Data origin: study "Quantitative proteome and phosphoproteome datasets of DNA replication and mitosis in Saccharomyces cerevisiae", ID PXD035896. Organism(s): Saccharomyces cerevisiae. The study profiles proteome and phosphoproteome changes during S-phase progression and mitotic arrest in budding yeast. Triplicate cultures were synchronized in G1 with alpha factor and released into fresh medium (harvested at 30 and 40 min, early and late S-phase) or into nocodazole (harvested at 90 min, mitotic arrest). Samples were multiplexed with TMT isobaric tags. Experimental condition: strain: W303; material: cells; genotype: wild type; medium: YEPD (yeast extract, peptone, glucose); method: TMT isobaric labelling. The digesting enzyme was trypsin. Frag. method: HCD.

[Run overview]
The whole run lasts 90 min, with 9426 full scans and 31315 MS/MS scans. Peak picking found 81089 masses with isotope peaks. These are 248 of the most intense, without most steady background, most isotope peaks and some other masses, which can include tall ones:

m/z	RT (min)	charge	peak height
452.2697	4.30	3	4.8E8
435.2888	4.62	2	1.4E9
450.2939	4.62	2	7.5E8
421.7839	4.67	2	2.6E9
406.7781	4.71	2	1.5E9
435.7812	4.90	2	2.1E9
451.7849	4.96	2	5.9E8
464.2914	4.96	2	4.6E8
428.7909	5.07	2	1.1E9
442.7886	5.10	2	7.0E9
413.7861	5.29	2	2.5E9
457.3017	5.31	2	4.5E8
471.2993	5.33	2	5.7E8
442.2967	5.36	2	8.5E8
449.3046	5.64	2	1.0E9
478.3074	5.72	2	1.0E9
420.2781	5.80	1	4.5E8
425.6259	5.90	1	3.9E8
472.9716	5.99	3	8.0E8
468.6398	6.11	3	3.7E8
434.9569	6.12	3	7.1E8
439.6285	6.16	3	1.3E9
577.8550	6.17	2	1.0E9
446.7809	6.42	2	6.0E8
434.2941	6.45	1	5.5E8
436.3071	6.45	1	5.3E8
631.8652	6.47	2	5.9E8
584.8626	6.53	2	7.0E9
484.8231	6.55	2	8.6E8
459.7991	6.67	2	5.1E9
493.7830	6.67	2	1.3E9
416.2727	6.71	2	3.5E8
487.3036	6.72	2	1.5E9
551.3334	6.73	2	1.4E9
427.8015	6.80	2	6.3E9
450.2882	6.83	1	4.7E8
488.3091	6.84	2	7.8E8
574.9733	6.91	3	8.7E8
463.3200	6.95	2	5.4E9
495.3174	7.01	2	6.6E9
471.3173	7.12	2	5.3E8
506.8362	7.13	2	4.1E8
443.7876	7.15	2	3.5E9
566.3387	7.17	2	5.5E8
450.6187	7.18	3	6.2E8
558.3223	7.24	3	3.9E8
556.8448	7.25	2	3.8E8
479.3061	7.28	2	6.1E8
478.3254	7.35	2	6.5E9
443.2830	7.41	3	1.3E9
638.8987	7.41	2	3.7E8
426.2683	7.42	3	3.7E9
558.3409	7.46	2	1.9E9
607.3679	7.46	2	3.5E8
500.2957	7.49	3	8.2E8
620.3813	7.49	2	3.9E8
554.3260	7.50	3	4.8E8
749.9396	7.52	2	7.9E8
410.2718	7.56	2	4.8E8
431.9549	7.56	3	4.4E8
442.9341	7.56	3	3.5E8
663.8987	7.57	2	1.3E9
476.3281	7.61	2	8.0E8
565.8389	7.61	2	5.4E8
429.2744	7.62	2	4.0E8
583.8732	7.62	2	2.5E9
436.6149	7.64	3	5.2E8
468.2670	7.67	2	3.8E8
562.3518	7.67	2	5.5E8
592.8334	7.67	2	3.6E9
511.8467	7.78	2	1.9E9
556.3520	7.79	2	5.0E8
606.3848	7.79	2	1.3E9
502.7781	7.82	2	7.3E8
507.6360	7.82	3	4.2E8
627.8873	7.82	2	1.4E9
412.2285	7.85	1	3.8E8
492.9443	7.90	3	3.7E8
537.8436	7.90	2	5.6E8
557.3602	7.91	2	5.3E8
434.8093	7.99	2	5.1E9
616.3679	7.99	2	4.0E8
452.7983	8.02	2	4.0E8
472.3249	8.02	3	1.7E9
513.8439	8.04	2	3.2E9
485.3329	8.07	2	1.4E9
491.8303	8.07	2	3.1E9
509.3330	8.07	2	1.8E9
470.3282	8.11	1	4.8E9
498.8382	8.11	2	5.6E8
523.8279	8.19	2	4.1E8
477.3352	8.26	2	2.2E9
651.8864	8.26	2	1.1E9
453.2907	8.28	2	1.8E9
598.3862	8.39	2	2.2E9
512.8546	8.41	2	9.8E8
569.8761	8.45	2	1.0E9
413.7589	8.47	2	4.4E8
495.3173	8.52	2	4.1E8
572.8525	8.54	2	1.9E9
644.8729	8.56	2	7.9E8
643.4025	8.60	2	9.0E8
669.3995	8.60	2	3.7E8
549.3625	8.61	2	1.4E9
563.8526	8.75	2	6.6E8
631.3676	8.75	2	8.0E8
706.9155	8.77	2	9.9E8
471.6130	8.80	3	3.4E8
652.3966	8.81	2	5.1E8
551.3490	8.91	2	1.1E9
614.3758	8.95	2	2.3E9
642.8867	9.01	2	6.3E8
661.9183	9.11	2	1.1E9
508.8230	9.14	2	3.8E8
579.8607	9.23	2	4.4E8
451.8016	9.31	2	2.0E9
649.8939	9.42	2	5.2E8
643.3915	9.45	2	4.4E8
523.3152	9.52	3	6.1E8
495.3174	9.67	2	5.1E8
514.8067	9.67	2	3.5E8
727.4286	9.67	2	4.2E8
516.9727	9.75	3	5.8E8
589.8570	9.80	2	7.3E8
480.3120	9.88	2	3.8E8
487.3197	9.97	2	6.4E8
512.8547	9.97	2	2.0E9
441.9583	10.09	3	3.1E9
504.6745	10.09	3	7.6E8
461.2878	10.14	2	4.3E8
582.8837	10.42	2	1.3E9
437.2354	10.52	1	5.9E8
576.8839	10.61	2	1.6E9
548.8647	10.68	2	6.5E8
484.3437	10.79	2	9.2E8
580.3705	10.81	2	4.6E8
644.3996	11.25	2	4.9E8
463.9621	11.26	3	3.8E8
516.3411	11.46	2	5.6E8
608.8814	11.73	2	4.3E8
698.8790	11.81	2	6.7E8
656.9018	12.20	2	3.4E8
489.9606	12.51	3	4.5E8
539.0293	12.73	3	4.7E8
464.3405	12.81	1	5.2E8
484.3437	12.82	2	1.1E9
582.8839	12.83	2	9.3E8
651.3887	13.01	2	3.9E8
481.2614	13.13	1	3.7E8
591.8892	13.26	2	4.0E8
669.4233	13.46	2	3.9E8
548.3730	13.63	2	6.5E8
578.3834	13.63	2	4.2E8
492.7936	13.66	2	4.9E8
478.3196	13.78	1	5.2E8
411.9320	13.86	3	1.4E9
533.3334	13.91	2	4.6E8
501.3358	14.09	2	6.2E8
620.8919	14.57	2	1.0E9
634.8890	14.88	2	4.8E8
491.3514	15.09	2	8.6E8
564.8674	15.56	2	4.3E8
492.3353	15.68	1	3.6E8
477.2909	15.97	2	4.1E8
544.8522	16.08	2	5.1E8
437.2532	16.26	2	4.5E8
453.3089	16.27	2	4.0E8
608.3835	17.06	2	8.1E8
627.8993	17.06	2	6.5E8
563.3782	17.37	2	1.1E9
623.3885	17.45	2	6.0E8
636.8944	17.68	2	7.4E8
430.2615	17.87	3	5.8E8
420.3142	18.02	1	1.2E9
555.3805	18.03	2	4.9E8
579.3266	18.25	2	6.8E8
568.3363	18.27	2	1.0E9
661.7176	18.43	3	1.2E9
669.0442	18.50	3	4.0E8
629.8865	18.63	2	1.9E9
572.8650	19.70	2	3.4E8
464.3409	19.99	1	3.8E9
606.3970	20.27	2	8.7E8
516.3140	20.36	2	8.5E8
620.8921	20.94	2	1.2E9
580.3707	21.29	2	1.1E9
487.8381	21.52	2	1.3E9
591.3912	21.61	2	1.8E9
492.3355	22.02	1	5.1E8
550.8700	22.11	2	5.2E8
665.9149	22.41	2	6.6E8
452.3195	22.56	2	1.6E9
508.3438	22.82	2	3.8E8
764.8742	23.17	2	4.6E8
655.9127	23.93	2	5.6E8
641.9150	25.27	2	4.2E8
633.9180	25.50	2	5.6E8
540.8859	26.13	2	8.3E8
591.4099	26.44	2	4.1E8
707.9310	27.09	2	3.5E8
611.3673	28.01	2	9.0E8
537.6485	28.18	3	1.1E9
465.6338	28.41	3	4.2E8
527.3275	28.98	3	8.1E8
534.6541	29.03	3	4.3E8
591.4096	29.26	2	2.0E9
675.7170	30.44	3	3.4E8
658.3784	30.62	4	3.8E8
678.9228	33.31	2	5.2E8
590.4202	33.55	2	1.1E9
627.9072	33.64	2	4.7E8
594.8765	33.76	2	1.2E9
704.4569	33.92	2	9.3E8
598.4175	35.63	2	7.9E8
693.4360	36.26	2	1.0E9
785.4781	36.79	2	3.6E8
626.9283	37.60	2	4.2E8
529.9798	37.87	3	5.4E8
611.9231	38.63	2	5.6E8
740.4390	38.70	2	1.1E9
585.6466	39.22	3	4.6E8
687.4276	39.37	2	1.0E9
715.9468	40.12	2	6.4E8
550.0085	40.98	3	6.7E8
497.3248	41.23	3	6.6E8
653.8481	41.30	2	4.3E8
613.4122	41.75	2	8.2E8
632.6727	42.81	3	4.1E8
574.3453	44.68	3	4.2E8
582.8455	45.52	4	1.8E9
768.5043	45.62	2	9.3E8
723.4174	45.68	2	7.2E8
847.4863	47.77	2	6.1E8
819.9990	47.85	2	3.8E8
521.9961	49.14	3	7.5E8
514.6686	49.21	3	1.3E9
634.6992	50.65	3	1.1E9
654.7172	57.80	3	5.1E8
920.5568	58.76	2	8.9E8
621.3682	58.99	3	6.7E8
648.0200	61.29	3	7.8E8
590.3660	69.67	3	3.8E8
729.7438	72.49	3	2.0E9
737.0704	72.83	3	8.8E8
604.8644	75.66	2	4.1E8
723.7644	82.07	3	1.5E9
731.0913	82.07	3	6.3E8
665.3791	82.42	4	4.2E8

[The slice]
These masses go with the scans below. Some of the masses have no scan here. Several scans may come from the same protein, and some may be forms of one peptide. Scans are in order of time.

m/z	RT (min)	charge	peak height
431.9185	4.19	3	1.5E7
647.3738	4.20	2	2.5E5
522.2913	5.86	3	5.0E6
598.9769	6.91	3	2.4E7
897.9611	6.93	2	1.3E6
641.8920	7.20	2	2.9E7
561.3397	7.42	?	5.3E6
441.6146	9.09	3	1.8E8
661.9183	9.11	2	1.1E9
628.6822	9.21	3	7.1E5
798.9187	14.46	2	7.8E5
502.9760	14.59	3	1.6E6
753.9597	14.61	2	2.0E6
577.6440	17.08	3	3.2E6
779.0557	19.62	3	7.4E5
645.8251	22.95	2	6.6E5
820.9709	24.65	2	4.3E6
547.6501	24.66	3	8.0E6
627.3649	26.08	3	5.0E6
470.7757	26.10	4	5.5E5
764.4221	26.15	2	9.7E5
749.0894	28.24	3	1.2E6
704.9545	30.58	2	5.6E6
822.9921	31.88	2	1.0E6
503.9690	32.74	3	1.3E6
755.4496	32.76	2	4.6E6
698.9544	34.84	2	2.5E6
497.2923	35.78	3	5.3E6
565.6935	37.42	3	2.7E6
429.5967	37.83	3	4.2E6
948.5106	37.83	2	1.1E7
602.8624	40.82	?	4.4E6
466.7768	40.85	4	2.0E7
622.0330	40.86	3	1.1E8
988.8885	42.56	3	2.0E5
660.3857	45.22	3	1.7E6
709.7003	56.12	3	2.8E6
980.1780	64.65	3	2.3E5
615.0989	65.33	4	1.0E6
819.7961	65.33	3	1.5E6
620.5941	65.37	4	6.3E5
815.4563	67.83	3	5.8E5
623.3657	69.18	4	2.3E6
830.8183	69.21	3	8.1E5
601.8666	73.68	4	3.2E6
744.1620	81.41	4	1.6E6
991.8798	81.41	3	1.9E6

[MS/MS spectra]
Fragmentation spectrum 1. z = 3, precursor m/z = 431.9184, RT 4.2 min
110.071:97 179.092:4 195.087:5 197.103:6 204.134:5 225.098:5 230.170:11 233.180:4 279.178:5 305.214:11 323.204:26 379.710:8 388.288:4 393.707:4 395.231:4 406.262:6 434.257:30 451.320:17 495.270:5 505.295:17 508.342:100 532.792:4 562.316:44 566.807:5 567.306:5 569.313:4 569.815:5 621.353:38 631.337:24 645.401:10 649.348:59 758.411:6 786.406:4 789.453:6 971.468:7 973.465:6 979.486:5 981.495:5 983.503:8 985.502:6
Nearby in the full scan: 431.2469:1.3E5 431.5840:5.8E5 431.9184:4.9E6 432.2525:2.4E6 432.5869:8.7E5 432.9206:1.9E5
Fragment annotation: 110.071 (imm H), 195.087 (internal-HG), 197.103 (internal-SH-CO), 225.098 (internal-SH), 305.214 (cleaved tag), 323.204 (y3++), 393.707 (b5++), 395.231 (y5++), 406.262 (a1), 434.257 (b1), 451.320 (y1), 505.295 (b2), 508.342 (y2), 562.316 (b3), 621.353 (a4), 631.337 (b4-H2O), 645.401 (y3), 649.348 (b4), 758.411 (a5), 786.406 (b5), 789.453 (y5)
Candidates, best first:
- (tmtpro)-EAGSHGK(tmtpro) | 99%
Source protein: Serine--tRNA ligase, cytoplasmic (SES1, P07284)

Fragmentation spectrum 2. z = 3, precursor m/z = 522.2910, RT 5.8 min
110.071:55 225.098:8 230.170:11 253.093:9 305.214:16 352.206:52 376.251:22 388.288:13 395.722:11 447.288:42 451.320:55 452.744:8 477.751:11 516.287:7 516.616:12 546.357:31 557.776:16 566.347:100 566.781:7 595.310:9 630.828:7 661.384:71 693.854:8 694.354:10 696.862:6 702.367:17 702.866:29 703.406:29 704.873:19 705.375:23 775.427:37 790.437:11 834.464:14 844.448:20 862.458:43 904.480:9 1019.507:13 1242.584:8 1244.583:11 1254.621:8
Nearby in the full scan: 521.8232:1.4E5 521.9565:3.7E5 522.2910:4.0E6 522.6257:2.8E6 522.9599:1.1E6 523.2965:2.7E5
Fragment annotation: 110.071 (imm H), 225.098 (internal-SH), 253.093 (internal-HD), 305.214 (cleaved tag), 352.206 (y3++), 376.251 (b1), 395.722 (y4++), 447.288 (b2), 451.320 (y1), 452.744 (y5++), 516.287 (p-H2O+++), 516.616 (p-NH3+++), 546.357 (b3), 557.776 (b8++), 566.347 (y2), 595.310 (y8++), 661.384 (b4), 703.406 (y3), 775.427 (b5), 790.437 (y4), 834.464 (a6), 844.448 (b6-H2O), 862.458 (b6), 904.480 (y5), 1019.507 (y6)
Candidates, best first:
- (tmtpro)-AAVDNSHDK(tmtpro) | 99%
Source protein: T-complex protein 1 subunit beta (CCT2, P39076)

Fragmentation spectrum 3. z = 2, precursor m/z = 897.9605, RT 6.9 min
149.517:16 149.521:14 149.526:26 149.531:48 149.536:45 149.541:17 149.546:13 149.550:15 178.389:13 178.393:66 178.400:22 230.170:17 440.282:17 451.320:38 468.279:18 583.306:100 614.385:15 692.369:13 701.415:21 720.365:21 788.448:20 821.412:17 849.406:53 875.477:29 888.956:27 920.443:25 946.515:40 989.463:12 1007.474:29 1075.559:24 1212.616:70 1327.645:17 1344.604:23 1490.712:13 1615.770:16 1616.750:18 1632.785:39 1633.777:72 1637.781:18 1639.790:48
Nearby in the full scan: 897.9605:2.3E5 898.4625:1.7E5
Fragment annotation: 440.282 (a1), 451.320 (y1), 468.279 (b1), 583.306 (b2), 614.385 (y2), 692.369 (a3), 701.415 (y3), 720.365 (b3), 788.448 (y4), 821.412 (a4), 849.406 (b4), 875.477 (y5), 888.956 (p-H2O++), 920.443 (b5), 946.515 (y6), 989.463 (b6-H2O), 1007.474 (b6), 1075.559 (y7), 1212.616 (y8), 1327.645 (y9), 1344.604 (b9)
Candidates, best first:
- (tmtpro)-YDHEASSSYK(tmtpro) | 99%
Source protein: Saccharopepsin (PEP4, P07267)

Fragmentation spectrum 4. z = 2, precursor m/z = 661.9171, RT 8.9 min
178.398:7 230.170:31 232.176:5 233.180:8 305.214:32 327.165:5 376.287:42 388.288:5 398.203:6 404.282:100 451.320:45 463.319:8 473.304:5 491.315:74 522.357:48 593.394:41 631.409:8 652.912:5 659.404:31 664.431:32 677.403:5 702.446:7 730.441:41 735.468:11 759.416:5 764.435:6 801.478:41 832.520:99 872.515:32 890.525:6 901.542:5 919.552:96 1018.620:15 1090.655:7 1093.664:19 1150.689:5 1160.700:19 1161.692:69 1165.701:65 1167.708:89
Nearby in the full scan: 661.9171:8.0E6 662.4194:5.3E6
Fragment annotation: 305.214 (cleaved tag), 327.165 (internal-SPAA), 376.287 (a1), 404.282 (b1), 451.320 (y1), 463.319 (a2), 473.304 (b2-H2O), 491.315 (b2), 522.357 (y2), 593.394 (y3), 631.409 (a4), 652.912 (p-H2O++), 659.404 (b4), 664.431 (y4), 702.446 (a5), 730.441 (b5), 735.468 (y5), 801.478 (b6), 832.520 (y6), 872.515 (b7), 901.542 (y7-H2O), 919.552 (y7)
Candidates, best first:
- (tmtpro)-VSPAAAAK(tmtpro) | 99%
Source protein: Small ribosomal subunit protein eS26B (RPS26B, P39939)

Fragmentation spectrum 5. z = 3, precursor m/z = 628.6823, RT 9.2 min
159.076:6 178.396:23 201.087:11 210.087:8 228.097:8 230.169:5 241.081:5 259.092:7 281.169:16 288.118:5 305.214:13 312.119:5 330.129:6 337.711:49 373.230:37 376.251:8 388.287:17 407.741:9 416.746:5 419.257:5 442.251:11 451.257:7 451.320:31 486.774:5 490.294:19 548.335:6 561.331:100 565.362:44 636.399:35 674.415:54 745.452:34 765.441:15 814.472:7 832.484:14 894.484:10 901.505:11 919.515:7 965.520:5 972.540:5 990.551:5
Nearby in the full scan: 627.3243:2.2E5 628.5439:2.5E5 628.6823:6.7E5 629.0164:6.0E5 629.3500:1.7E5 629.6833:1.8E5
Fragment annotation: 159.076 (internal-AS), 201.087 (internal-AE), 241.081 (internal-EE-H2O), 259.092 (internal-EE), 288.118 (internal-SAE), 305.214 (cleaved tag), 312.119 (internal-AEE-H2O), 330.129 (internal-AEE), 419.257 (b1), 451.320 (y1), 490.294 (b2), 548.335 (y2-NH3), 561.331 (b3), 565.362 (y2), 636.399 (y3), 674.415 (b4), 745.452 (b5), 765.441 (y4), 814.472 (b6-H2O), 832.484 (b6), 894.484 (y5), 901.505 (b7-H2O), 919.515 (b7), 965.520 (y6), 972.540 (b8-H2O), 990.551 (b8)
Candidates, best first:
- (tmtpro)-NAAIASSAEEANK(tmtpro) | 99%
Source protein: F-actin-capping protein subunit beta (CAP2, P13517)

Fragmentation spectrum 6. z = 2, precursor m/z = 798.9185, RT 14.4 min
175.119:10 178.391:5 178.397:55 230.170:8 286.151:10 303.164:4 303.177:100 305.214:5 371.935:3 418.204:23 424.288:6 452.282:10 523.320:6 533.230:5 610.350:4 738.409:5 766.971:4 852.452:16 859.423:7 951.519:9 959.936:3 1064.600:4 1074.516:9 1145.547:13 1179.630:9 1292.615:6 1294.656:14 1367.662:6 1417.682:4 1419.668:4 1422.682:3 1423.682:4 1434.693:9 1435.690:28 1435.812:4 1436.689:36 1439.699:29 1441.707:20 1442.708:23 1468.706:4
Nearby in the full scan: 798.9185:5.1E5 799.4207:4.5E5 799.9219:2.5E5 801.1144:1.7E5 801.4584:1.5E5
Fragment annotation: 175.119 (y1), 286.151 (y2-NH3), 303.177 (y2), 305.214 (cleaved tag), 418.204 (y3), 424.288 (a1), 452.282 (b1), 523.320 (b2), 533.230 (y4), 610.350 (b3), 738.409 (b4), 852.452 (b5), 859.423 (y7), 951.519 (b6), 1064.600 (b7), 1074.516 (y9), 1145.547 (y10), 1179.630 (b8), 1294.656 (b9)
Candidates, best first:
- (tmtpro)-FASQNVIDDQR | 99%
Source protein: Spindle pole component 29 (SPC29, P33419)

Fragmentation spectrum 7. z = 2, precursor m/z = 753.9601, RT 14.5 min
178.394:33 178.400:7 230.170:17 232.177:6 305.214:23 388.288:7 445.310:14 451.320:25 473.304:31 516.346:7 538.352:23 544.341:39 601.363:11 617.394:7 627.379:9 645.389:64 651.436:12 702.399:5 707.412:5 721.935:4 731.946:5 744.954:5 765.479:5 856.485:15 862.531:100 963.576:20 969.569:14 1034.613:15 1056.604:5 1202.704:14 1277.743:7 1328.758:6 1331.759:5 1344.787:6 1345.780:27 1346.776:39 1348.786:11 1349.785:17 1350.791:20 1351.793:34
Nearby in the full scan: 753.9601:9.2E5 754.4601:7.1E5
Fragment annotation: 305.214 (cleaved tag), 445.310 (a2), 451.320 (y1), 473.304 (b2), 516.346 (a3), 538.352 (y2), 544.341 (b3), 617.394 (a4), 627.379 (b4-H2O), 645.389 (b4), 651.436 (y3), 744.954 (p-H2O++), 765.479 (y4), 856.485 (b6), 862.531 (y5), 963.576 (y6), 969.569 (b7), 1034.613 (y7), 1056.604 (b8)
Candidates, best first:
- (tmtpro)-PAATPNLSK(tmtpro) | 99%
Source protein: Protein MRH1 (MRH1, Q12117)

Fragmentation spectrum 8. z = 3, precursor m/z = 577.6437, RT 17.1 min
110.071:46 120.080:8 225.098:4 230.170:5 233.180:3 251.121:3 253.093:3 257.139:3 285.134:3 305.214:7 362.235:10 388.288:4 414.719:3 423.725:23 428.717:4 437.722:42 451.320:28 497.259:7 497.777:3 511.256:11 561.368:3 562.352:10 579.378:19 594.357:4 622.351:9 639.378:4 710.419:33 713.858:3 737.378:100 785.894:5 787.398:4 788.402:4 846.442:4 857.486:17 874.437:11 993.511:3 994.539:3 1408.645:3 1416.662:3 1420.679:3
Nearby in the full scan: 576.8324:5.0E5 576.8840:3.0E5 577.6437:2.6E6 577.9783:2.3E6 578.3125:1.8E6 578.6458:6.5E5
Fragment annotation: 110.071 (imm H), 120.080 (imm F), 225.098 (internal-DH-CO), 253.093 (internal-DH), 257.139 (internal-HF-CO), 285.134 (internal-HF), 305.214 (cleaved tag), 362.235 (b1), 428.717 (b5-H2O++), 437.722 (b5++), 451.320 (y1), 497.777 (y5++), 511.256 (b6++), 561.368 (y2-H2O), 562.352 (y2-NH3), 579.378 (y2), 594.357 (a3), 622.351 (b3), 710.419 (y3), 737.378 (b4), 846.442 (a5), 857.486 (y4), 874.437 (b5), 994.539 (y5)
Candidates, best first:
- (tmtpro)-GPYDHFMQK(tmtpro) | 99%
Source protein: Glutamine--fructose-6-phosphate aminotransferase [isomerizing] (GFA1, P14742)

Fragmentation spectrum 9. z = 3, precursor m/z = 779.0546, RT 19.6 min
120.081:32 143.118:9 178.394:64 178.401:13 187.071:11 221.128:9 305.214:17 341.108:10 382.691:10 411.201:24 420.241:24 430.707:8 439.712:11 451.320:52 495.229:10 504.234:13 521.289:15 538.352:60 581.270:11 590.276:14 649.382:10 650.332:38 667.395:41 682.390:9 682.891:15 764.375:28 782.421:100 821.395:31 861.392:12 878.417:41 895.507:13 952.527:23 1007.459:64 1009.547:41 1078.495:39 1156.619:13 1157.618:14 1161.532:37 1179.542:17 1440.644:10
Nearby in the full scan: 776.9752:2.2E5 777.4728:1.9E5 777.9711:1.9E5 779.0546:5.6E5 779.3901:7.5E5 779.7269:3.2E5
Fragment annotation: 120.081 (imm F), 187.071 (internal-GE), 305.214 (cleaved tag), 420.241 (b1), 451.320 (y1), 521.289 (b2), 538.352 (y2), 649.382 (y3-H2O), 650.332 (b3), 667.395 (y3), 764.375 (b4), 782.421 (y4), 821.395 (b5), 861.392 (b6-NH3), 878.417 (b6), 895.507 (y5), 952.527 (y6), 1007.459 (b7), 1009.547 (y7), 1078.495 (b8), 1156.619 (y8), 1157.618 (y8 isotope), 1161.532 (b9-H2O), 1179.542 (b9), 1440.644 (b12)
Candidates, best first:
- (tmtpro)-DTENGGEATFGGIDESK(tmtpro) | 99%
Source protein: Saccharopepsin (PEP4, P07267)

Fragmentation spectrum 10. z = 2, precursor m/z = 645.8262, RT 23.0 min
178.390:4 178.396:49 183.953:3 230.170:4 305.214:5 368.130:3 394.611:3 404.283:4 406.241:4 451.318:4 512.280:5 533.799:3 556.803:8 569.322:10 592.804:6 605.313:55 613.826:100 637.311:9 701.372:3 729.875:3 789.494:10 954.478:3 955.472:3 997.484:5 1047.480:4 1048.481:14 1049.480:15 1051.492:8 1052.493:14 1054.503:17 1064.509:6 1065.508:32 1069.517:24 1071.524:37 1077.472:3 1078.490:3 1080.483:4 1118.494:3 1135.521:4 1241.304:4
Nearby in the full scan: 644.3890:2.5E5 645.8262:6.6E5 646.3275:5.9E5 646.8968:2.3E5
Fragment annotation: none made
Candidates, best first: unknown

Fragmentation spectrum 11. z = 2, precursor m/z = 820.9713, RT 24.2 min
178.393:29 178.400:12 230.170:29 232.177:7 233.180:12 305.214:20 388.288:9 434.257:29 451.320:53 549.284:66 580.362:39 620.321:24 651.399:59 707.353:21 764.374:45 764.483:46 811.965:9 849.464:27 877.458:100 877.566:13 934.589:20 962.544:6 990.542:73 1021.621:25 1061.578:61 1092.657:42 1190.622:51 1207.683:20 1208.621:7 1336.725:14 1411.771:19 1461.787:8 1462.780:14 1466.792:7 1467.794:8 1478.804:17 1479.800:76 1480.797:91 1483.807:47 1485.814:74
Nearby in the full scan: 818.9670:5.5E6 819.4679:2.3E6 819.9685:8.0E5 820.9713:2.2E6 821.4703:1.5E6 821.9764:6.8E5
Fragment annotation: 305.214 (cleaved tag), 434.257 (b1), 451.320 (y1), 549.284 (b2), 580.362 (y2), 620.321 (b3), 651.399 (y3), 707.353 (b4), 764.374 (b5), 764.483 (y4), 811.965 (p-H2O++), 849.464 (a6), 877.458 (b6), 877.566 (y5), 934.589 (y6), 962.544 (a7), 990.542 (b7), 1021.621 (y7), 1061.578 (b8), 1092.657 (y8), 1190.622 (b9), 1207.683 (y9)
Candidates, best first:
- (tmtpro)-EDASGLLAEK(tmtpro) | 99%
Source protein: Serine--tRNA ligase, cytoplasmic (SES1, P07284)

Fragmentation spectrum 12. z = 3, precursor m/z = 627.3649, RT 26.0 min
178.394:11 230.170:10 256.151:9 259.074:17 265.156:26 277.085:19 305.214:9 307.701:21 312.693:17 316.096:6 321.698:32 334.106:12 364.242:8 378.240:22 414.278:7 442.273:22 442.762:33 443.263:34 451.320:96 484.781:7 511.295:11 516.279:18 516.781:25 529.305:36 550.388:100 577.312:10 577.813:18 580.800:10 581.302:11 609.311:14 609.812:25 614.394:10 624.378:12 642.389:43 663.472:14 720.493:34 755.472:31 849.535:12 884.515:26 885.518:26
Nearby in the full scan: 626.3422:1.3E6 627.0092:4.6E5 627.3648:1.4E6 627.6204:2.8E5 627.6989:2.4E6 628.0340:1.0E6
Fragment annotation: 256.151 (b2-H2O++), 259.074 (internal-EM(ox)-H2O), 265.156 (b2++), 277.085 (internal-EM(ox)), 305.214 (cleaved tag), 312.693 (b3-H2O++), 316.096 (internal-M(ox)EG-H2O), 321.698 (b3++), 334.106 (internal-M(ox)EG), 378.240 (b4++), 414.278 (a1), 442.273 (b1), 442.762 (b5++), 443.263 (b5++ isotope), 451.320 (y1), 511.295 (b2-H2O), 516.279 (b6++), 529.305 (b2), 550.388 (y2), 580.800 (b7++), 581.302 (b7++ isotope), 609.311 (b8++), 614.394 (a3), 624.378 (b3-H2O), 642.389 (b3), 663.472 (y3), 720.493 (y4), 755.472 (b4), 849.535 (y5), 884.515 (b5), 885.518 (b5 isotope)
Candidates, best first:
- (tmtpro)-HSLLEM(ox)EGIVK(tmtpro) | 99%
Source protein: Large ribosomal subunit protein uL11m (MRPL19, P53875)

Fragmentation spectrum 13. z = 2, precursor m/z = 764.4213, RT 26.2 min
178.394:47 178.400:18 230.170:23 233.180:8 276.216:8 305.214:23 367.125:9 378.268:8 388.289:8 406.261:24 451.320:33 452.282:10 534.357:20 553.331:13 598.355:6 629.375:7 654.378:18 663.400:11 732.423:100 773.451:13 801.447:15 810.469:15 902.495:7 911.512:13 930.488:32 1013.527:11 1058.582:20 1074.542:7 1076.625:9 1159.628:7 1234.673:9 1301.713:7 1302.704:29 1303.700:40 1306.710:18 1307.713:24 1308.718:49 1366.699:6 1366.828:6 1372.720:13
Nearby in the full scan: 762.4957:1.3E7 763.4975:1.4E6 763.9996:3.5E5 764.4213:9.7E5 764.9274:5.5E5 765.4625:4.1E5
Fragment annotation: 305.214 (cleaved tag), 378.268 (a1), 406.261 (b1), 451.320 (y1), 534.357 (y2-CH4SO), 553.331 (b2), 598.355 (y2), 654.378 (b3), 663.400 (y3-CH4SO), 732.423 (p-CH4SO++), 773.451 (a4), 801.447 (b4), 810.469 (y4-CH4SO), 902.495 (a5), 911.512 (y5-CH4SO), 930.488 (b5), 1013.527 (b6-CH4SO), 1058.582 (y6-CH4SO)
Candidates, best first:
- (tmtpro)-TFTFEM(ox)K(tmtpro) | 99%
Source protein: Large ribosomal subunit protein uL11m (MRPL19, P53875)

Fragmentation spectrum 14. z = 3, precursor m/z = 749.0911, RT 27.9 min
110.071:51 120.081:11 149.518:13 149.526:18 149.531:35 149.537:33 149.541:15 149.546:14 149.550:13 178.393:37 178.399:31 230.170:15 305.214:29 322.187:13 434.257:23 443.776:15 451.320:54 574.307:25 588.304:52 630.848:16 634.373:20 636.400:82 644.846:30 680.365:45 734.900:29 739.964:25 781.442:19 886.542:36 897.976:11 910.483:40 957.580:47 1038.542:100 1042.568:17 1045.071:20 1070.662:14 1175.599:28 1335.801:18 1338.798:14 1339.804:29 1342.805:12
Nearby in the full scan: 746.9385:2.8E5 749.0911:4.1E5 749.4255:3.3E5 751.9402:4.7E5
Fragment annotation: 110.071 (imm H), 120.081 (imm F), 305.214 (cleaved tag), 322.187 (internal-HLA), 434.257 (b1), 443.776 (y5++), 451.320 (y1), 588.304 (b7++), 634.373 (b3), 636.400 (y3), 644.846 (b8++), 680.365 (b9++), 781.442 (b4), 886.542 (y5), 897.976 (b13++), 910.483 (b5), 957.580 (y6), 1038.542 (b6), 1070.662 (y7), 1175.599 (b7)
Candidates, best first:
- (tmtpro)-EVTFEQHLAHLGQK(tmtpro) | 99%
Source protein: Saccharopepsin (PEP4, P07267)

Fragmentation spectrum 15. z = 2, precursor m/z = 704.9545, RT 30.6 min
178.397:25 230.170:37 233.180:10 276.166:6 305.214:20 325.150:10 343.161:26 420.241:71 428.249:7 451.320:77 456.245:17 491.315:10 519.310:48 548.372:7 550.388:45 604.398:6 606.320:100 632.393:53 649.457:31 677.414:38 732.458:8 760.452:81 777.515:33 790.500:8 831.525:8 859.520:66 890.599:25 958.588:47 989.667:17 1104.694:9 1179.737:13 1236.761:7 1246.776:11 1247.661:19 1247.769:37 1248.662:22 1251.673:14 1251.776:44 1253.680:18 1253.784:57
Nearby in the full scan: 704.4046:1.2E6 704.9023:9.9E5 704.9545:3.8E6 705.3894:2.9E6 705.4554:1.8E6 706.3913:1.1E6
Fragment annotation: 305.214 (cleaved tag), 420.241 (b1), 451.320 (y1), 491.315 (a2), 519.310 (b2), 550.388 (y2), 604.398 (a3), 632.393 (b3), 649.457 (y3), 732.458 (a4), 760.452 (b4), 777.515 (y4), 831.525 (a5), 859.520 (b5), 890.599 (y5), 958.588 (b6), 989.667 (y6)
Candidates, best first:
- (tmtpro)-DVIQVVK(tmtpro) | 99%
Source protein: Probable gluconokinase (YDR248C, Q03786)

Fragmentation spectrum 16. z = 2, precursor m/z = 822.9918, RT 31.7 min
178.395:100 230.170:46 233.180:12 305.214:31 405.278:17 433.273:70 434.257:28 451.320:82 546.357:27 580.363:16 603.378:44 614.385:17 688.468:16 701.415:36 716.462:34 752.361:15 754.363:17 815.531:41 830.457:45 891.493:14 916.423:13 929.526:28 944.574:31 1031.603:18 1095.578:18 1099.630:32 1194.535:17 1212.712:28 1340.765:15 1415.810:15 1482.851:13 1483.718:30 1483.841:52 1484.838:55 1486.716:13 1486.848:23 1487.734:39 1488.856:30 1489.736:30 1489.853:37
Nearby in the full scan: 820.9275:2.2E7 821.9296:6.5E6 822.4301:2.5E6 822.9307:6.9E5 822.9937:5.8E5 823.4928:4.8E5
Fragment annotation: 305.214 (cleaved tag), 405.278 (a1), 433.273 (b1), 451.320 (y1), 546.357 (b2), 603.378 (b3), 614.385 (y2), 688.468 (a4), 701.415 (y3), 716.462 (b4), 815.531 (b5), 830.457 (y4), 929.526 (y5), 944.574 (b6), 1031.603 (b7), 1099.630 (y7), 1212.712 (y8)
Candidates, best first:
- (tmtpro)-QLGIVESYK(tmtpro) | 99%
Source protein: T-complex protein 1 subunit beta (CCT2, P39076)

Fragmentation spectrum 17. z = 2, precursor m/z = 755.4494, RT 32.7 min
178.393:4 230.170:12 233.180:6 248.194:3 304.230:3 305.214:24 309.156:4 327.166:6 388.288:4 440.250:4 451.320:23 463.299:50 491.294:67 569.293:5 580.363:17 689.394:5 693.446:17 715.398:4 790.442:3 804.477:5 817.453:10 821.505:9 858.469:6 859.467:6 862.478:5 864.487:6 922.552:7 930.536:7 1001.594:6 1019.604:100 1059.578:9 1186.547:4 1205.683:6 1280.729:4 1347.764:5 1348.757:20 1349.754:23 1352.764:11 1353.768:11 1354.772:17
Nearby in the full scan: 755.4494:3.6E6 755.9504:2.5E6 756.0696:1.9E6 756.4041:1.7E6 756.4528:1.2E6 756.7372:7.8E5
Fragment annotation: 305.214 (cleaved tag), 309.156 (internal-PTQ-H2O), 327.166 (internal-PTQ), 440.250 (internal-PTQL), 451.320 (y1), 463.299 (a1), 491.294 (b1), 569.293 (internal-PTQLE), 580.363 (y2), 689.394 (b3), 693.446 (y3), 804.477 (y4-NH3), 817.453 (b4), 821.505 (y4), 922.552 (y5), 930.536 (b5), 1001.594 (y6-H2O), 1019.604 (y6), 1059.578 (b6)
Candidates, best first:
- (tmtpro)-WPTQLEK(tmtpro) | 99%
Source protein: Regulator of calcineurin 2 (RCN2, Q12044)

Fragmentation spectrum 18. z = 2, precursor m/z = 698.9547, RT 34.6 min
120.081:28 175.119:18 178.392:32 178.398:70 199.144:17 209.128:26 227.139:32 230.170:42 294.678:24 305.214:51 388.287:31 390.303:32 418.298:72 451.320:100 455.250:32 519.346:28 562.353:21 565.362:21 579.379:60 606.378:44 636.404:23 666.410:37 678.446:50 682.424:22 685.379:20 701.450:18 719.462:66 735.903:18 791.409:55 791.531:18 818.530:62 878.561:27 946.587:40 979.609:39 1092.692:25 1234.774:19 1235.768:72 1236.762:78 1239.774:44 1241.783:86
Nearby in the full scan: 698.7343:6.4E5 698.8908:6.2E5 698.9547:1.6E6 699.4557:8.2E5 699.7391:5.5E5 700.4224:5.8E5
Fragment annotation: 305.214 (cleaved tag), 390.303 (a1), 418.298 (b1), 451.320 (y1), 519.346 (b2), 562.353 (y2-NH3), 579.379 (y2), 606.378 (b3), 678.446 (y3), 701.450 (b4-H2O), 719.462 (b4), 791.531 (y4), 818.530 (b5), 878.561 (y5), 946.587 (b6), 979.609 (y6)
Candidates, best first:
- (tmtpro)-LTSIVQK(tmtpro) | 65%
- (tmtpro)-LTSLVQK(tmtpro) | 30%
These differ only by I and L, which have the same mass.
Source protein: Cys-Gly metallodipeptidase DUG1 (DUG1, P43616) (or a close relative)

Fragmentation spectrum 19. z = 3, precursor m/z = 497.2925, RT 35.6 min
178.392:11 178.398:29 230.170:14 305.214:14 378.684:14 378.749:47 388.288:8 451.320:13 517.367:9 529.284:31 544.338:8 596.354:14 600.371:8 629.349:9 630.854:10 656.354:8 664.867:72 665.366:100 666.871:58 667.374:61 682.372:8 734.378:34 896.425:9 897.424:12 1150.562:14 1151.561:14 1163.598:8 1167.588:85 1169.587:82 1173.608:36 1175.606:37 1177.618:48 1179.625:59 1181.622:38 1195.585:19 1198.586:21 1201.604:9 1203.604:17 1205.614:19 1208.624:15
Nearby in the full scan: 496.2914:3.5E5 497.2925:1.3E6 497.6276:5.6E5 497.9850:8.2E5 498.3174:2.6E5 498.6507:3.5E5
Fragment annotation: none made
Candidates, best first: unknown

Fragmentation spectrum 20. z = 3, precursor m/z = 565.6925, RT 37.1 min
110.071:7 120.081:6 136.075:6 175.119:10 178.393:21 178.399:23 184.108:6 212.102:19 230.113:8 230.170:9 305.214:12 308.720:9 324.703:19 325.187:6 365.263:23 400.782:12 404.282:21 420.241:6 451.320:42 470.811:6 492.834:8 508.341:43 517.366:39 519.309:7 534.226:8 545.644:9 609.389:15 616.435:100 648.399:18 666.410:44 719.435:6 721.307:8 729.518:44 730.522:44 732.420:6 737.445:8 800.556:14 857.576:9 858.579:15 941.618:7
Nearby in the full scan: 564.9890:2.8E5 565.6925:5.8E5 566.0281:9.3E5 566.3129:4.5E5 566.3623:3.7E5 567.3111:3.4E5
Fragment annotation: 212.102 (internal-AGT-H2O), 230.113 (internal-AGT), 305.214 (cleaved tag), 324.703 (y4-H2O++), 404.282 (b1), 451.320 (y1), 508.341 (y2), 517.366 (b2), 609.389 (y3), 616.435 (b3), 648.399 (y4-H2O), 666.410 (y4), 719.435 (y5-H2O), 729.518 (b4), 737.445 (y5), 800.556 (b5), 857.576 (b6)
Candidates, best first:
- (tmtpro)-VIVLAGTAGTGK(tmtpro) | 99%
Source protein: Probable gluconokinase (YDR248C, Q03786)

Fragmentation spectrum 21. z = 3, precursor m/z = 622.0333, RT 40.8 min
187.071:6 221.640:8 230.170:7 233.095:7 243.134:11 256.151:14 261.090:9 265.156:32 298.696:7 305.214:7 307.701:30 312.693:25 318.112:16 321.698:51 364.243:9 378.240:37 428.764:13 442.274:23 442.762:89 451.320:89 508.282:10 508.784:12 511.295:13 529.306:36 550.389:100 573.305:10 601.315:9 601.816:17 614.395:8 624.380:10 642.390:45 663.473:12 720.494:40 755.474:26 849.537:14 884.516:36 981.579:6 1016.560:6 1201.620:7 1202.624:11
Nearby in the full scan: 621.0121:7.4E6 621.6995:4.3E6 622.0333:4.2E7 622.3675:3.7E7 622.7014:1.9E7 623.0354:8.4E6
Compared with scan 12, this peptide measures about 15.99 Da lighter. Recurring here: that scan's b4++, b5, b5++, y1, y2, y3, y4 and y5. Shifted by that mass, divided by the ion's charge: that scan's b6++ to 508.282, b8++ to 601.315.
Fragment annotation: 187.071 (internal-EG), 221.640 (b1++), 233.095 (internal-EM-CO), 243.134 (internal-LE), 256.151 (b2-H2O++), 261.090 (internal-EM), 265.156 (b2++), 305.214 (cleaved tag), 312.693 (b3-H2O++), 318.112 (internal-MEG), 321.698 (b3++), 378.240 (b4++), 442.274 (b1), 442.762 (b5++), 451.320 (y1), 508.282 (b6++), 508.784 (b6++ isotope), 511.295 (b2-H2O), 529.306 (b2), 550.389 (y2), 601.315 (b8++), 614.395 (a3), 624.380 (b3-H2O), 642.390 (b3), 663.473 (y3), 720.494 (y4), 755.474 (b4), 849.537 (y5), 884.516 (b5), 1201.620 (b8)
Candidates, best first:
- (tmtpro)-HSLLEMEGIVK(tmtpro) | 99%
Source protein: Large ribosomal subunit protein uL11m (MRPL19, P53875)

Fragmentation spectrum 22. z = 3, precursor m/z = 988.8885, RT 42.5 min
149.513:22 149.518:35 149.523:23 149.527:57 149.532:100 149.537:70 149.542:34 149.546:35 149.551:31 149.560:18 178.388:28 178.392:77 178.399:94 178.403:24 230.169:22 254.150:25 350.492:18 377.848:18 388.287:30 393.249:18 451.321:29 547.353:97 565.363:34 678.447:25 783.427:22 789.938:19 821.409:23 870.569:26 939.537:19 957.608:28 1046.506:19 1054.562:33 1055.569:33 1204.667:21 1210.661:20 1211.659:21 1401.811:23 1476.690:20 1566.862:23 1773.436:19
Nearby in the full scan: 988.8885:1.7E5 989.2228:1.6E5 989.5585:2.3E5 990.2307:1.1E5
Fragment annotation: 254.150 (internal-PGV), 451.321 (y1), 547.353 (b2), 565.363 (y2), 678.447 (y3), 870.569 (b5), 939.537 (y6), 957.608 (b6), 1054.562 (y7), 1055.569 (y7 isotope), 1210.661 (y9), 1211.659 (y9 isotope)
Candidates, best first:
- NK(tmtpro)PLLSINTDPGVTGVDSSSLNK(tmtpro) | 90%
Source protein: Regulator of calcineurin 2 (RCN2, Q12044)

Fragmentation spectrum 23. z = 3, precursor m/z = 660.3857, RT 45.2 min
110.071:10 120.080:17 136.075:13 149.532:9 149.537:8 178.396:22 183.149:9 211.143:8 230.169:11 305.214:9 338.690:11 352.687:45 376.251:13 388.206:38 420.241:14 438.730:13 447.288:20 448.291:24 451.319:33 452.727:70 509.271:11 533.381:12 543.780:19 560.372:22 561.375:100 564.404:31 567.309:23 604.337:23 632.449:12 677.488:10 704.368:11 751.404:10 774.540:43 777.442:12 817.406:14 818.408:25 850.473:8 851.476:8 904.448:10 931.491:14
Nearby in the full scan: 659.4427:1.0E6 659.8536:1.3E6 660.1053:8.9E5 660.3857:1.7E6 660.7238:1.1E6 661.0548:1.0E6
Fragment annotation: 110.071 (imm H), 120.080 (imm F), 183.149 (internal-PL-CO), 211.143 (internal-PL), 305.214 (cleaved tag), 352.687 (b3++), 388.206 (b4++), 420.241 (b1), 451.319 (y1), 452.727 (b5++), 509.271 (b6++), 543.780 (b7-H2O++), 564.404 (y2), 567.309 (b2), 677.488 (y3), 704.368 (b3), 774.540 (y4), 904.448 (b5)
Candidates, best first:
- (tmtpro)-DFHAELSTPLLK(tmtpro) | 99%
Source protein: Homocitrate synthase, mitochondrial (LYS21, Q12122)

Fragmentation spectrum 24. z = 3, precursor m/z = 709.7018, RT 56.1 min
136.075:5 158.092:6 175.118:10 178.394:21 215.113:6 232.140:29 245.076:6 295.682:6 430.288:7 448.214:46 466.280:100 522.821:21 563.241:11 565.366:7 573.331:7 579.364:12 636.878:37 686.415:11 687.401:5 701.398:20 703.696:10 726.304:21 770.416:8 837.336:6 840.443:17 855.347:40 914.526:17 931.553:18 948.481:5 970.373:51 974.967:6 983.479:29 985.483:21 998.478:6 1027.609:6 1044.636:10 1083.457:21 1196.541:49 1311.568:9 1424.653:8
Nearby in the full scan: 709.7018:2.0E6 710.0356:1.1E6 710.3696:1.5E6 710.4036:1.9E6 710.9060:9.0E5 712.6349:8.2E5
Fragment annotation: 136.075 (imm Y), 158.092 (y1-NH3), 175.118 (y1), 215.113 (y2-NH3), 232.140 (y2), 245.076 (internal-DE), 295.682 (b2++), 448.214 (y4), 466.280 (b5++), 522.821 (b6++), 563.241 (y5), 573.331 (b2-NH3), 579.364 (b7++), 636.878 (b8++), 686.415 (b3-NH3), 701.398 (b9++), 703.696 (p-H2O+++), 726.304 (y6), 837.336 (y7-H2O), 840.443 (b11++), 855.347 (y7), 914.526 (b5-NH3), 931.553 (b5), 948.481 (b13++), 970.373 (y8), 1027.609 (b6-NH3), 1044.636 (b6), 1083.457 (y9), 1196.541 (y10), 1311.568 (y11), 1424.653 (y12)
Candidates, best first:
- (tmtpro)-REILDLIDEYDSEGR | 99%
Source protein: Cell division control protein 31 (CDC31, P06704)

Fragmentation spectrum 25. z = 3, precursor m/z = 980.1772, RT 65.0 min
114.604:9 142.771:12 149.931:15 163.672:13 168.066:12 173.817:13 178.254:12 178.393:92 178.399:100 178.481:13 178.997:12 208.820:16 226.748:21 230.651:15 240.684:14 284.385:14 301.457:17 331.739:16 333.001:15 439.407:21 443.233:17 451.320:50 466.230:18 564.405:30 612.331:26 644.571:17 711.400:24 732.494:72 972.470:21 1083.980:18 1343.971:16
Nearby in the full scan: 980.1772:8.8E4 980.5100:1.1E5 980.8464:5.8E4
Fragment annotation: none made
Candidates, best first: unidentified

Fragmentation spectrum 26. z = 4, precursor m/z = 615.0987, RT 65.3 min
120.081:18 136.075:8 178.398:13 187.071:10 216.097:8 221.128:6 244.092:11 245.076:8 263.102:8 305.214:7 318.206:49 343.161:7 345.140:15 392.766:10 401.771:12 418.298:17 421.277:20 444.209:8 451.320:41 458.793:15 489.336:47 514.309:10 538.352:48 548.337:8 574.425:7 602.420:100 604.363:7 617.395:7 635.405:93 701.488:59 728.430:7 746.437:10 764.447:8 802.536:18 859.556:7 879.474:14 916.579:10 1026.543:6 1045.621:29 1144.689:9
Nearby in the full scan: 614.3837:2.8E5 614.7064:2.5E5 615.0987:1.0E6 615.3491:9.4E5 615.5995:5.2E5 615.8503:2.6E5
Fragment annotation: 120.081 (imm F), 187.071 (internal-GE), 216.097 (internal-TGG), 244.092 (internal-GGE), 245.076 (internal-DE), 263.102 (internal-FD), 305.214 (cleaved tag), 318.206 (y3++), 343.161 (internal-GGEV), 345.140 (internal-TGGE), 418.298 (b1), 451.320 (y1), 489.336 (b2), 538.352 (y2), 574.425 (a3), 602.420 (b3), 617.395 (y3-H2O), 635.405 (y3), 701.488 (b4), 746.437 (y4-H2O), 764.447 (y4), 802.536 (b5), 859.556 (b6), 879.474 (y5), 916.579 (b7), 1026.543 (y6), 1045.621 (b8), 1144.689 (b9)
Candidates, best first:
- (tmtpro)-LALVTGGEVVSTFDEPSK(tmtpro) | 99%
Source protein: T-complex protein 1 subunit beta (CCT2, P39076)

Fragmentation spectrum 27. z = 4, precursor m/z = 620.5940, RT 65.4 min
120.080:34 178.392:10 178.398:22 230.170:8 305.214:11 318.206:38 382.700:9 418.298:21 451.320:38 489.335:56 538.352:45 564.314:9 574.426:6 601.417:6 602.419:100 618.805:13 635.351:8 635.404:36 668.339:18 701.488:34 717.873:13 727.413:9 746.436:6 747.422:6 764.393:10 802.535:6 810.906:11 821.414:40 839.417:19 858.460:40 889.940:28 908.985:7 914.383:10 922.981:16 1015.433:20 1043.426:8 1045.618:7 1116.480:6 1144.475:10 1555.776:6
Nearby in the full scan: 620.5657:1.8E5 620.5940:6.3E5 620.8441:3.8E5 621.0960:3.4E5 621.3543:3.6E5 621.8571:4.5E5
Against scan 26, the neutral mass is about 21.98 Da heavier. The peaks in common include that scan's b3, b4, b5, b8, y1, y2, y3 and y3++.
Fragment annotation: 120.080 (imm F), 305.214 (cleaved tag), 318.206 (y3++), 418.298 (b1), 451.320 (y1), 489.335 (b2), 538.352 (y2), 574.426 (a3), 602.419 (b3), 618.805 (y8++), 635.404 (y3), 668.339 (y9++), 701.488 (b4), 717.873 (y10++), 746.436 (y4-H2O), 747.422 (y4-NH3), 802.535 (b5), 810.906 (y12++), 839.417 (y13++), 889.940 (y14++), 1045.618 (b8)
Candidates, best first:
- (tmtpro)-LALVTGGEVVSTFDEPSK(tmtpro) + a sodium ion in place of a proton (+21.982 Da) (site open) | 90%
Source protein: T-complex protein 1 subunit beta (CCT2, P39076)

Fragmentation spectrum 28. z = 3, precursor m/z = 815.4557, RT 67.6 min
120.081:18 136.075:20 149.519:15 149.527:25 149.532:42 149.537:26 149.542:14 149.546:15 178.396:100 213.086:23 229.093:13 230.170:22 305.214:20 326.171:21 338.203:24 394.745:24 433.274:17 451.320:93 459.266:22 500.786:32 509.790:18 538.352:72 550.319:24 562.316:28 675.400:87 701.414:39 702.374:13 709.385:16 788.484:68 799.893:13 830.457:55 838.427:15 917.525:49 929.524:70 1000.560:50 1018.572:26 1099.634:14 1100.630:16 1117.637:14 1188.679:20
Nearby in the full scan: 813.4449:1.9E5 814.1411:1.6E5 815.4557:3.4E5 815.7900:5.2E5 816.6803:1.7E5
Fragment annotation: 136.075 (imm Y), 229.093 (internal-NN), 305.214 (cleaved tag), 433.274 (b1), 451.320 (y1), 538.352 (y2), 562.316 (b2), 675.400 (b3), 701.414 (y3), 788.484 (b4), 830.457 (y4), 917.525 (b5), 929.524 (y5), 1000.560 (b6-H2O), 1018.572 (b6), 1099.634 (b7-H2O), 1100.630 (b7-H2O isotope), 1117.637 (b7), 1188.679 (b8)
Candidates, best first:
- (tmtpro)-QEIIETVANNVVEYSK(tmtpro) | 99%
Source protein: mRNA-binding protein PUF3 (PUF3, Q07807)

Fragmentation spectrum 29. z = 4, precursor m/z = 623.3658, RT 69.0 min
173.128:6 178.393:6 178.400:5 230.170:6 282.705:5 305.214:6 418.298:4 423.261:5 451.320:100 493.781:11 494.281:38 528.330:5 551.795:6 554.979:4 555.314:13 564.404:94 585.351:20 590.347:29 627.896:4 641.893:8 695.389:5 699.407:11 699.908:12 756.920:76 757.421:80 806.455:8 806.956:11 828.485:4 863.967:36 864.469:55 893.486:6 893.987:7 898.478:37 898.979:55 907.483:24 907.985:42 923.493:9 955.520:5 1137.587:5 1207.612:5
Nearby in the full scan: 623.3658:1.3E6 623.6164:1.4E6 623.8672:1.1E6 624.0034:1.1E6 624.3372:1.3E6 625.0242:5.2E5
Fragment annotation: 282.705 (y2++), 305.214 (cleaved tag), 418.298 (b1), 423.261 (b5++), 451.320 (y1), 528.330 (b7++), 564.404 (y2), 585.351 (b8++), 590.347 (b3), 641.893 (b9++), 699.407 (b10++), 699.908 (b10++ isotope), 756.920 (b11++), 757.421 (b11++ isotope), 806.455 (b12++), 806.956 (b12++ isotope), 828.485 (b5-NH3), 863.967 (b13++), 864.469 (b13++ isotope), 898.478 (b14-H2O++), 898.979 (b14-H2O++ isotope), 907.483 (b14++), 907.985 (b14++ isotope), 955.520 (b15-NH3++)
Candidates, best first:
- (tmtpro)-LGDVRPLNIDDVDSIIK(tmtpro) | 99%
Source protein: Homocitrate synthase, mitochondrial (LYS21, Q12122)

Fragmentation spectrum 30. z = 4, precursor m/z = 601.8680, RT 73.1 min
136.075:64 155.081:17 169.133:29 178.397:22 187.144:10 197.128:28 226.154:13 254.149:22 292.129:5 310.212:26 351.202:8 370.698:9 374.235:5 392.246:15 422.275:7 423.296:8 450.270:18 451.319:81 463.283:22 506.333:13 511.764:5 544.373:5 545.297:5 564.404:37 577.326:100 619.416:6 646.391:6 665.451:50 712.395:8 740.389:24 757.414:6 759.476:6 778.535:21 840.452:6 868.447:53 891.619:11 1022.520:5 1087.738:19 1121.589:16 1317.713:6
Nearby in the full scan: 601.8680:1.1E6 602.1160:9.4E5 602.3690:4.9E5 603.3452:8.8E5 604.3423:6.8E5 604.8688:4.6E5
Fragment annotation: 136.075 (imm Y), 155.081 (internal-PG), 169.133 (internal-VP-CO), 197.128 (internal-VP), 254.149 (internal-PGV), 292.129 (internal-YQ), 310.212 (internal-PVL), 351.202 (internal-PGVP), 392.246 (b1), 423.296 (internal-PVLI), 450.270 (internal-PGVPV), 451.319 (y1), 463.283 (b2), 506.333 (internal-PVPVL), 544.373 (y7++), 564.404 (y2), 577.326 (b3), 619.416 (internal-PVPVLI), 665.451 (y3), 712.395 (a4), 740.389 (b4), 778.535 (y4), 840.452 (a5), 868.447 (b5), 891.619 (y5), 1022.520 (b7), 1087.738 (y7), 1121.589 (b8), 1317.713 (b10)
Candidates, best first:
- (tmtpro)-SANYQPGVPVPVLITIK(tmtpro) | 99%
Source protein: Large ribosomal subunit protein uL11m (MRPL19, P53875)

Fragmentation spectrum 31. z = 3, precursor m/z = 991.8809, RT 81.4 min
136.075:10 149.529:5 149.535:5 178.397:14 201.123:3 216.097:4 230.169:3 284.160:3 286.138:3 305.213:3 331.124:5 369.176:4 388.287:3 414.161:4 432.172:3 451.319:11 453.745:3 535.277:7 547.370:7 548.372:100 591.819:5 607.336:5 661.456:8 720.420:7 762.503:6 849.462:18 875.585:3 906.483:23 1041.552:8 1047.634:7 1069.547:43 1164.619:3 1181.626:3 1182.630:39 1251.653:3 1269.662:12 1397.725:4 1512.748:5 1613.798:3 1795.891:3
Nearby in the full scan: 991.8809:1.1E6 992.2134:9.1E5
Fragment annotation: 136.075 (imm Y), 201.123 (internal-SL), 216.097 (internal-SQ), 286.138 (internal-IGD), 305.213 (cleaved tag), 331.124 (internal-SQD), 432.172 (internal-SQDT), 451.319 (y1), 548.372 (y2), 607.336 (b4), 661.456 (y3), 720.420 (b5), 762.503 (y4), 849.462 (b6), 875.585 (y5), 906.483 (b7), 1041.552 (a8), 1047.634 (y7), 1069.547 (b8), 1164.619 (b9-H2O), 1182.630 (b9), 1251.653 (b10-H2O), 1269.662 (b10), 1397.725 (b11), 1512.748 (b12), 1613.798 (b13), 1795.891 (b15-H2O)
Candidates, best first:
- (tmtpro)-GTGSLEGYISQDTLSIGDLTIPK(tmtpro) | 99%
Source protein: Saccharopepsin (PEP4, P07267)

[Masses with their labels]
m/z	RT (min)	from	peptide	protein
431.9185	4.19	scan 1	(tmtpro)-EAGSHGK(tmtpro)	SES1
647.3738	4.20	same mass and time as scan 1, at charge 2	(tmtpro)-EAGSHGK(tmtpro)	SES1
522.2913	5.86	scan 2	(tmtpro)-AAVDNSHDK(tmtpro)	CCT2
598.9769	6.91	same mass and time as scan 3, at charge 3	(tmtpro)-YDHEASSSYK(tmtpro)	PEP4
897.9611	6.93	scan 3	(tmtpro)-YDHEASSSYK(tmtpro)	PEP4
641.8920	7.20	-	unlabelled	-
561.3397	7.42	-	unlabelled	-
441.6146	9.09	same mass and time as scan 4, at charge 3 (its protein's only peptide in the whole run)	(tmtpro)-VSPAAAAK(tmtpro)	RPS26B (rests on one peptide)
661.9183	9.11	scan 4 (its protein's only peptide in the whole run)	(tmtpro)-VSPAAAAK(tmtpro)	RPS26B (rests on one peptide)
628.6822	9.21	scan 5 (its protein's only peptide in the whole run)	(tmtpro)-NAAIASSAEEANK(tmtpro)	CAP2 (rests on one peptide)
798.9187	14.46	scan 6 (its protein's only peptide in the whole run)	(tmtpro)-FASQNVIDDQR	SPC29 (rests on one peptide)
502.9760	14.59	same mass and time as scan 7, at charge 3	(tmtpro)-PAATPNLSK(tmtpro)	MRH1
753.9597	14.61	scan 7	(tmtpro)-PAATPNLSK(tmtpro)	MRH1
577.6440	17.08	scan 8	(tmtpro)-GPYDHFMQK(tmtpro)	GFA1
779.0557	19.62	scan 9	(tmtpro)-DTENGGEATFGGIDESK(tmtpro)	PEP4
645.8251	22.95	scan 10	unlabelled	-
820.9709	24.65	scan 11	(tmtpro)-EDASGLLAEK(tmtpro)	SES1
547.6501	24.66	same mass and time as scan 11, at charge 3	(tmtpro)-EDASGLLAEK(tmtpro)	SES1
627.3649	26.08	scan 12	(tmtpro)-HSLLEM(ox)EGIVK(tmtpro)	MRPL19
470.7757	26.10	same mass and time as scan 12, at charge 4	(tmtpro)-HSLLEM(ox)EGIVK(tmtpro)	MRPL19
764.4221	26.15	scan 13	(tmtpro)-TFTFEM(ox)K(tmtpro)	MRPL19
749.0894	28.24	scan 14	(tmtpro)-EVTFEQHLAHLGQK(tmtpro)	PEP4
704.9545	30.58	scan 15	(tmtpro)-DVIQVVK(tmtpro)	YDR248C
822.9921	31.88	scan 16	(tmtpro)-QLGIVESYK(tmtpro)	CCT2
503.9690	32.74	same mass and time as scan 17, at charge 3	(tmtpro)-WPTQLEK(tmtpro)	RCN2
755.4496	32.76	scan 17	(tmtpro)-WPTQLEK(tmtpro)	RCN2
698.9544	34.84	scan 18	(tmtpro)-LTSIVQK(tmtpro) (I or L uncertain)	DUG1 (or a close relative)
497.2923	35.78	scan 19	unlabelled	-
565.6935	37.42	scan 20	(tmtpro)-VIVLAGTAGTGK(tmtpro)	YDR248C
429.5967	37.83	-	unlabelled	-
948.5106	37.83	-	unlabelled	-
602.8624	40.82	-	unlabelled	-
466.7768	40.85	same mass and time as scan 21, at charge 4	(tmtpro)-HSLLEMEGIVK(tmtpro)	MRPL19
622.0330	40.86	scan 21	(tmtpro)-HSLLEMEGIVK(tmtpro)	MRPL19
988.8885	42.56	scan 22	NK(tmtpro)PLLSINTDPGVTGVDSSSLNK(tmtpro)	RCN2
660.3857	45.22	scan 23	(tmtpro)-DFHAELSTPLLK(tmtpro)	LYS21
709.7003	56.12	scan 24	(tmtpro)-REILDLIDEYDSEGR	CDC31
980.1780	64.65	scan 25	unlabelled	-
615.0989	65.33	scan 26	(tmtpro)-LALVTGGEVVSTFDEPSK(tmtpro)	CCT2
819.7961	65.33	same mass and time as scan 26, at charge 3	(tmtpro)-LALVTGGEVVSTFDEPSK(tmtpro)	CCT2
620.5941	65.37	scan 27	(tmtpro)-LALVTGGEVVSTFDEPSK(tmtpro) plus a sodium ion in place of a proton (+21.982 Da), site not determined	CCT2
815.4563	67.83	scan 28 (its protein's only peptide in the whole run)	(tmtpro)-QEIIETVANNVVEYSK(tmtpro)	PUF3 (rests on one peptide)
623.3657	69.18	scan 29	(tmtpro)-LGDVRPLNIDDVDSIIK(tmtpro)	LYS21
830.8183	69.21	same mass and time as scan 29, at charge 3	(tmtpro)-LGDVRPLNIDDVDSIIK(tmtpro)	LYS21
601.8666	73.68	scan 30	(tmtpro)-SANYQPGVPVPVLITIK(tmtpro)	MRPL19
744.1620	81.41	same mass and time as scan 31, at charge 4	(tmtpro)-GTGSLEGYISQDTLSIGDLTIPK(tmtpro)	PEP4
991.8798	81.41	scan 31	(tmtpro)-GTGSLEGYISQDTLSIGDLTIPK(tmtpro)	PEP4

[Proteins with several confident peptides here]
- Scans 1 and 11: 2 peptides of Serine--tRNA ligase, cytoplasmic (SES1, P07284). These scans cover residues 71-80 and 281-287 of its 462 residues.
- Scans 2, 16, 26 and 27: 3 peptides of T-complex protein 1 subunit beta (CCT2, P39076). These scans cover residues 138-146, 317-334 and 484-492 of its 527 residues.
- Scans 3, 9, 14 and 31: 4 peptides of Saccharopepsin (PEP4, P07267). These scans cover residues 40-53, 133-142, 153-175 and 238-254 of its 405 residues.
- Scans 12, 13, 21 and 30: 3 peptides of Large ribosomal subunit protein uL11m (MRPL19, P53875). These scans cover residues 47-63, 67-73 and 133-143 of its 158 residues.
- Scans 15 and 20: 2 peptides of Probable gluconokinase (YDR248C, Q03786). These scans cover residues 13-24 and 180-186 of its 193 residues.
- Scans 17 and 22: 2 peptides of Regulator of calcineurin 2 (RCN2, Q12044). These scans cover residues 25-31 and 124-146 of its 265 residues.
- Scans 23 and 29: 2 peptides of Homocitrate synthase, mitochondrial (LYS21, Q12122). These scans cover residues 386-414 of its 440 residues.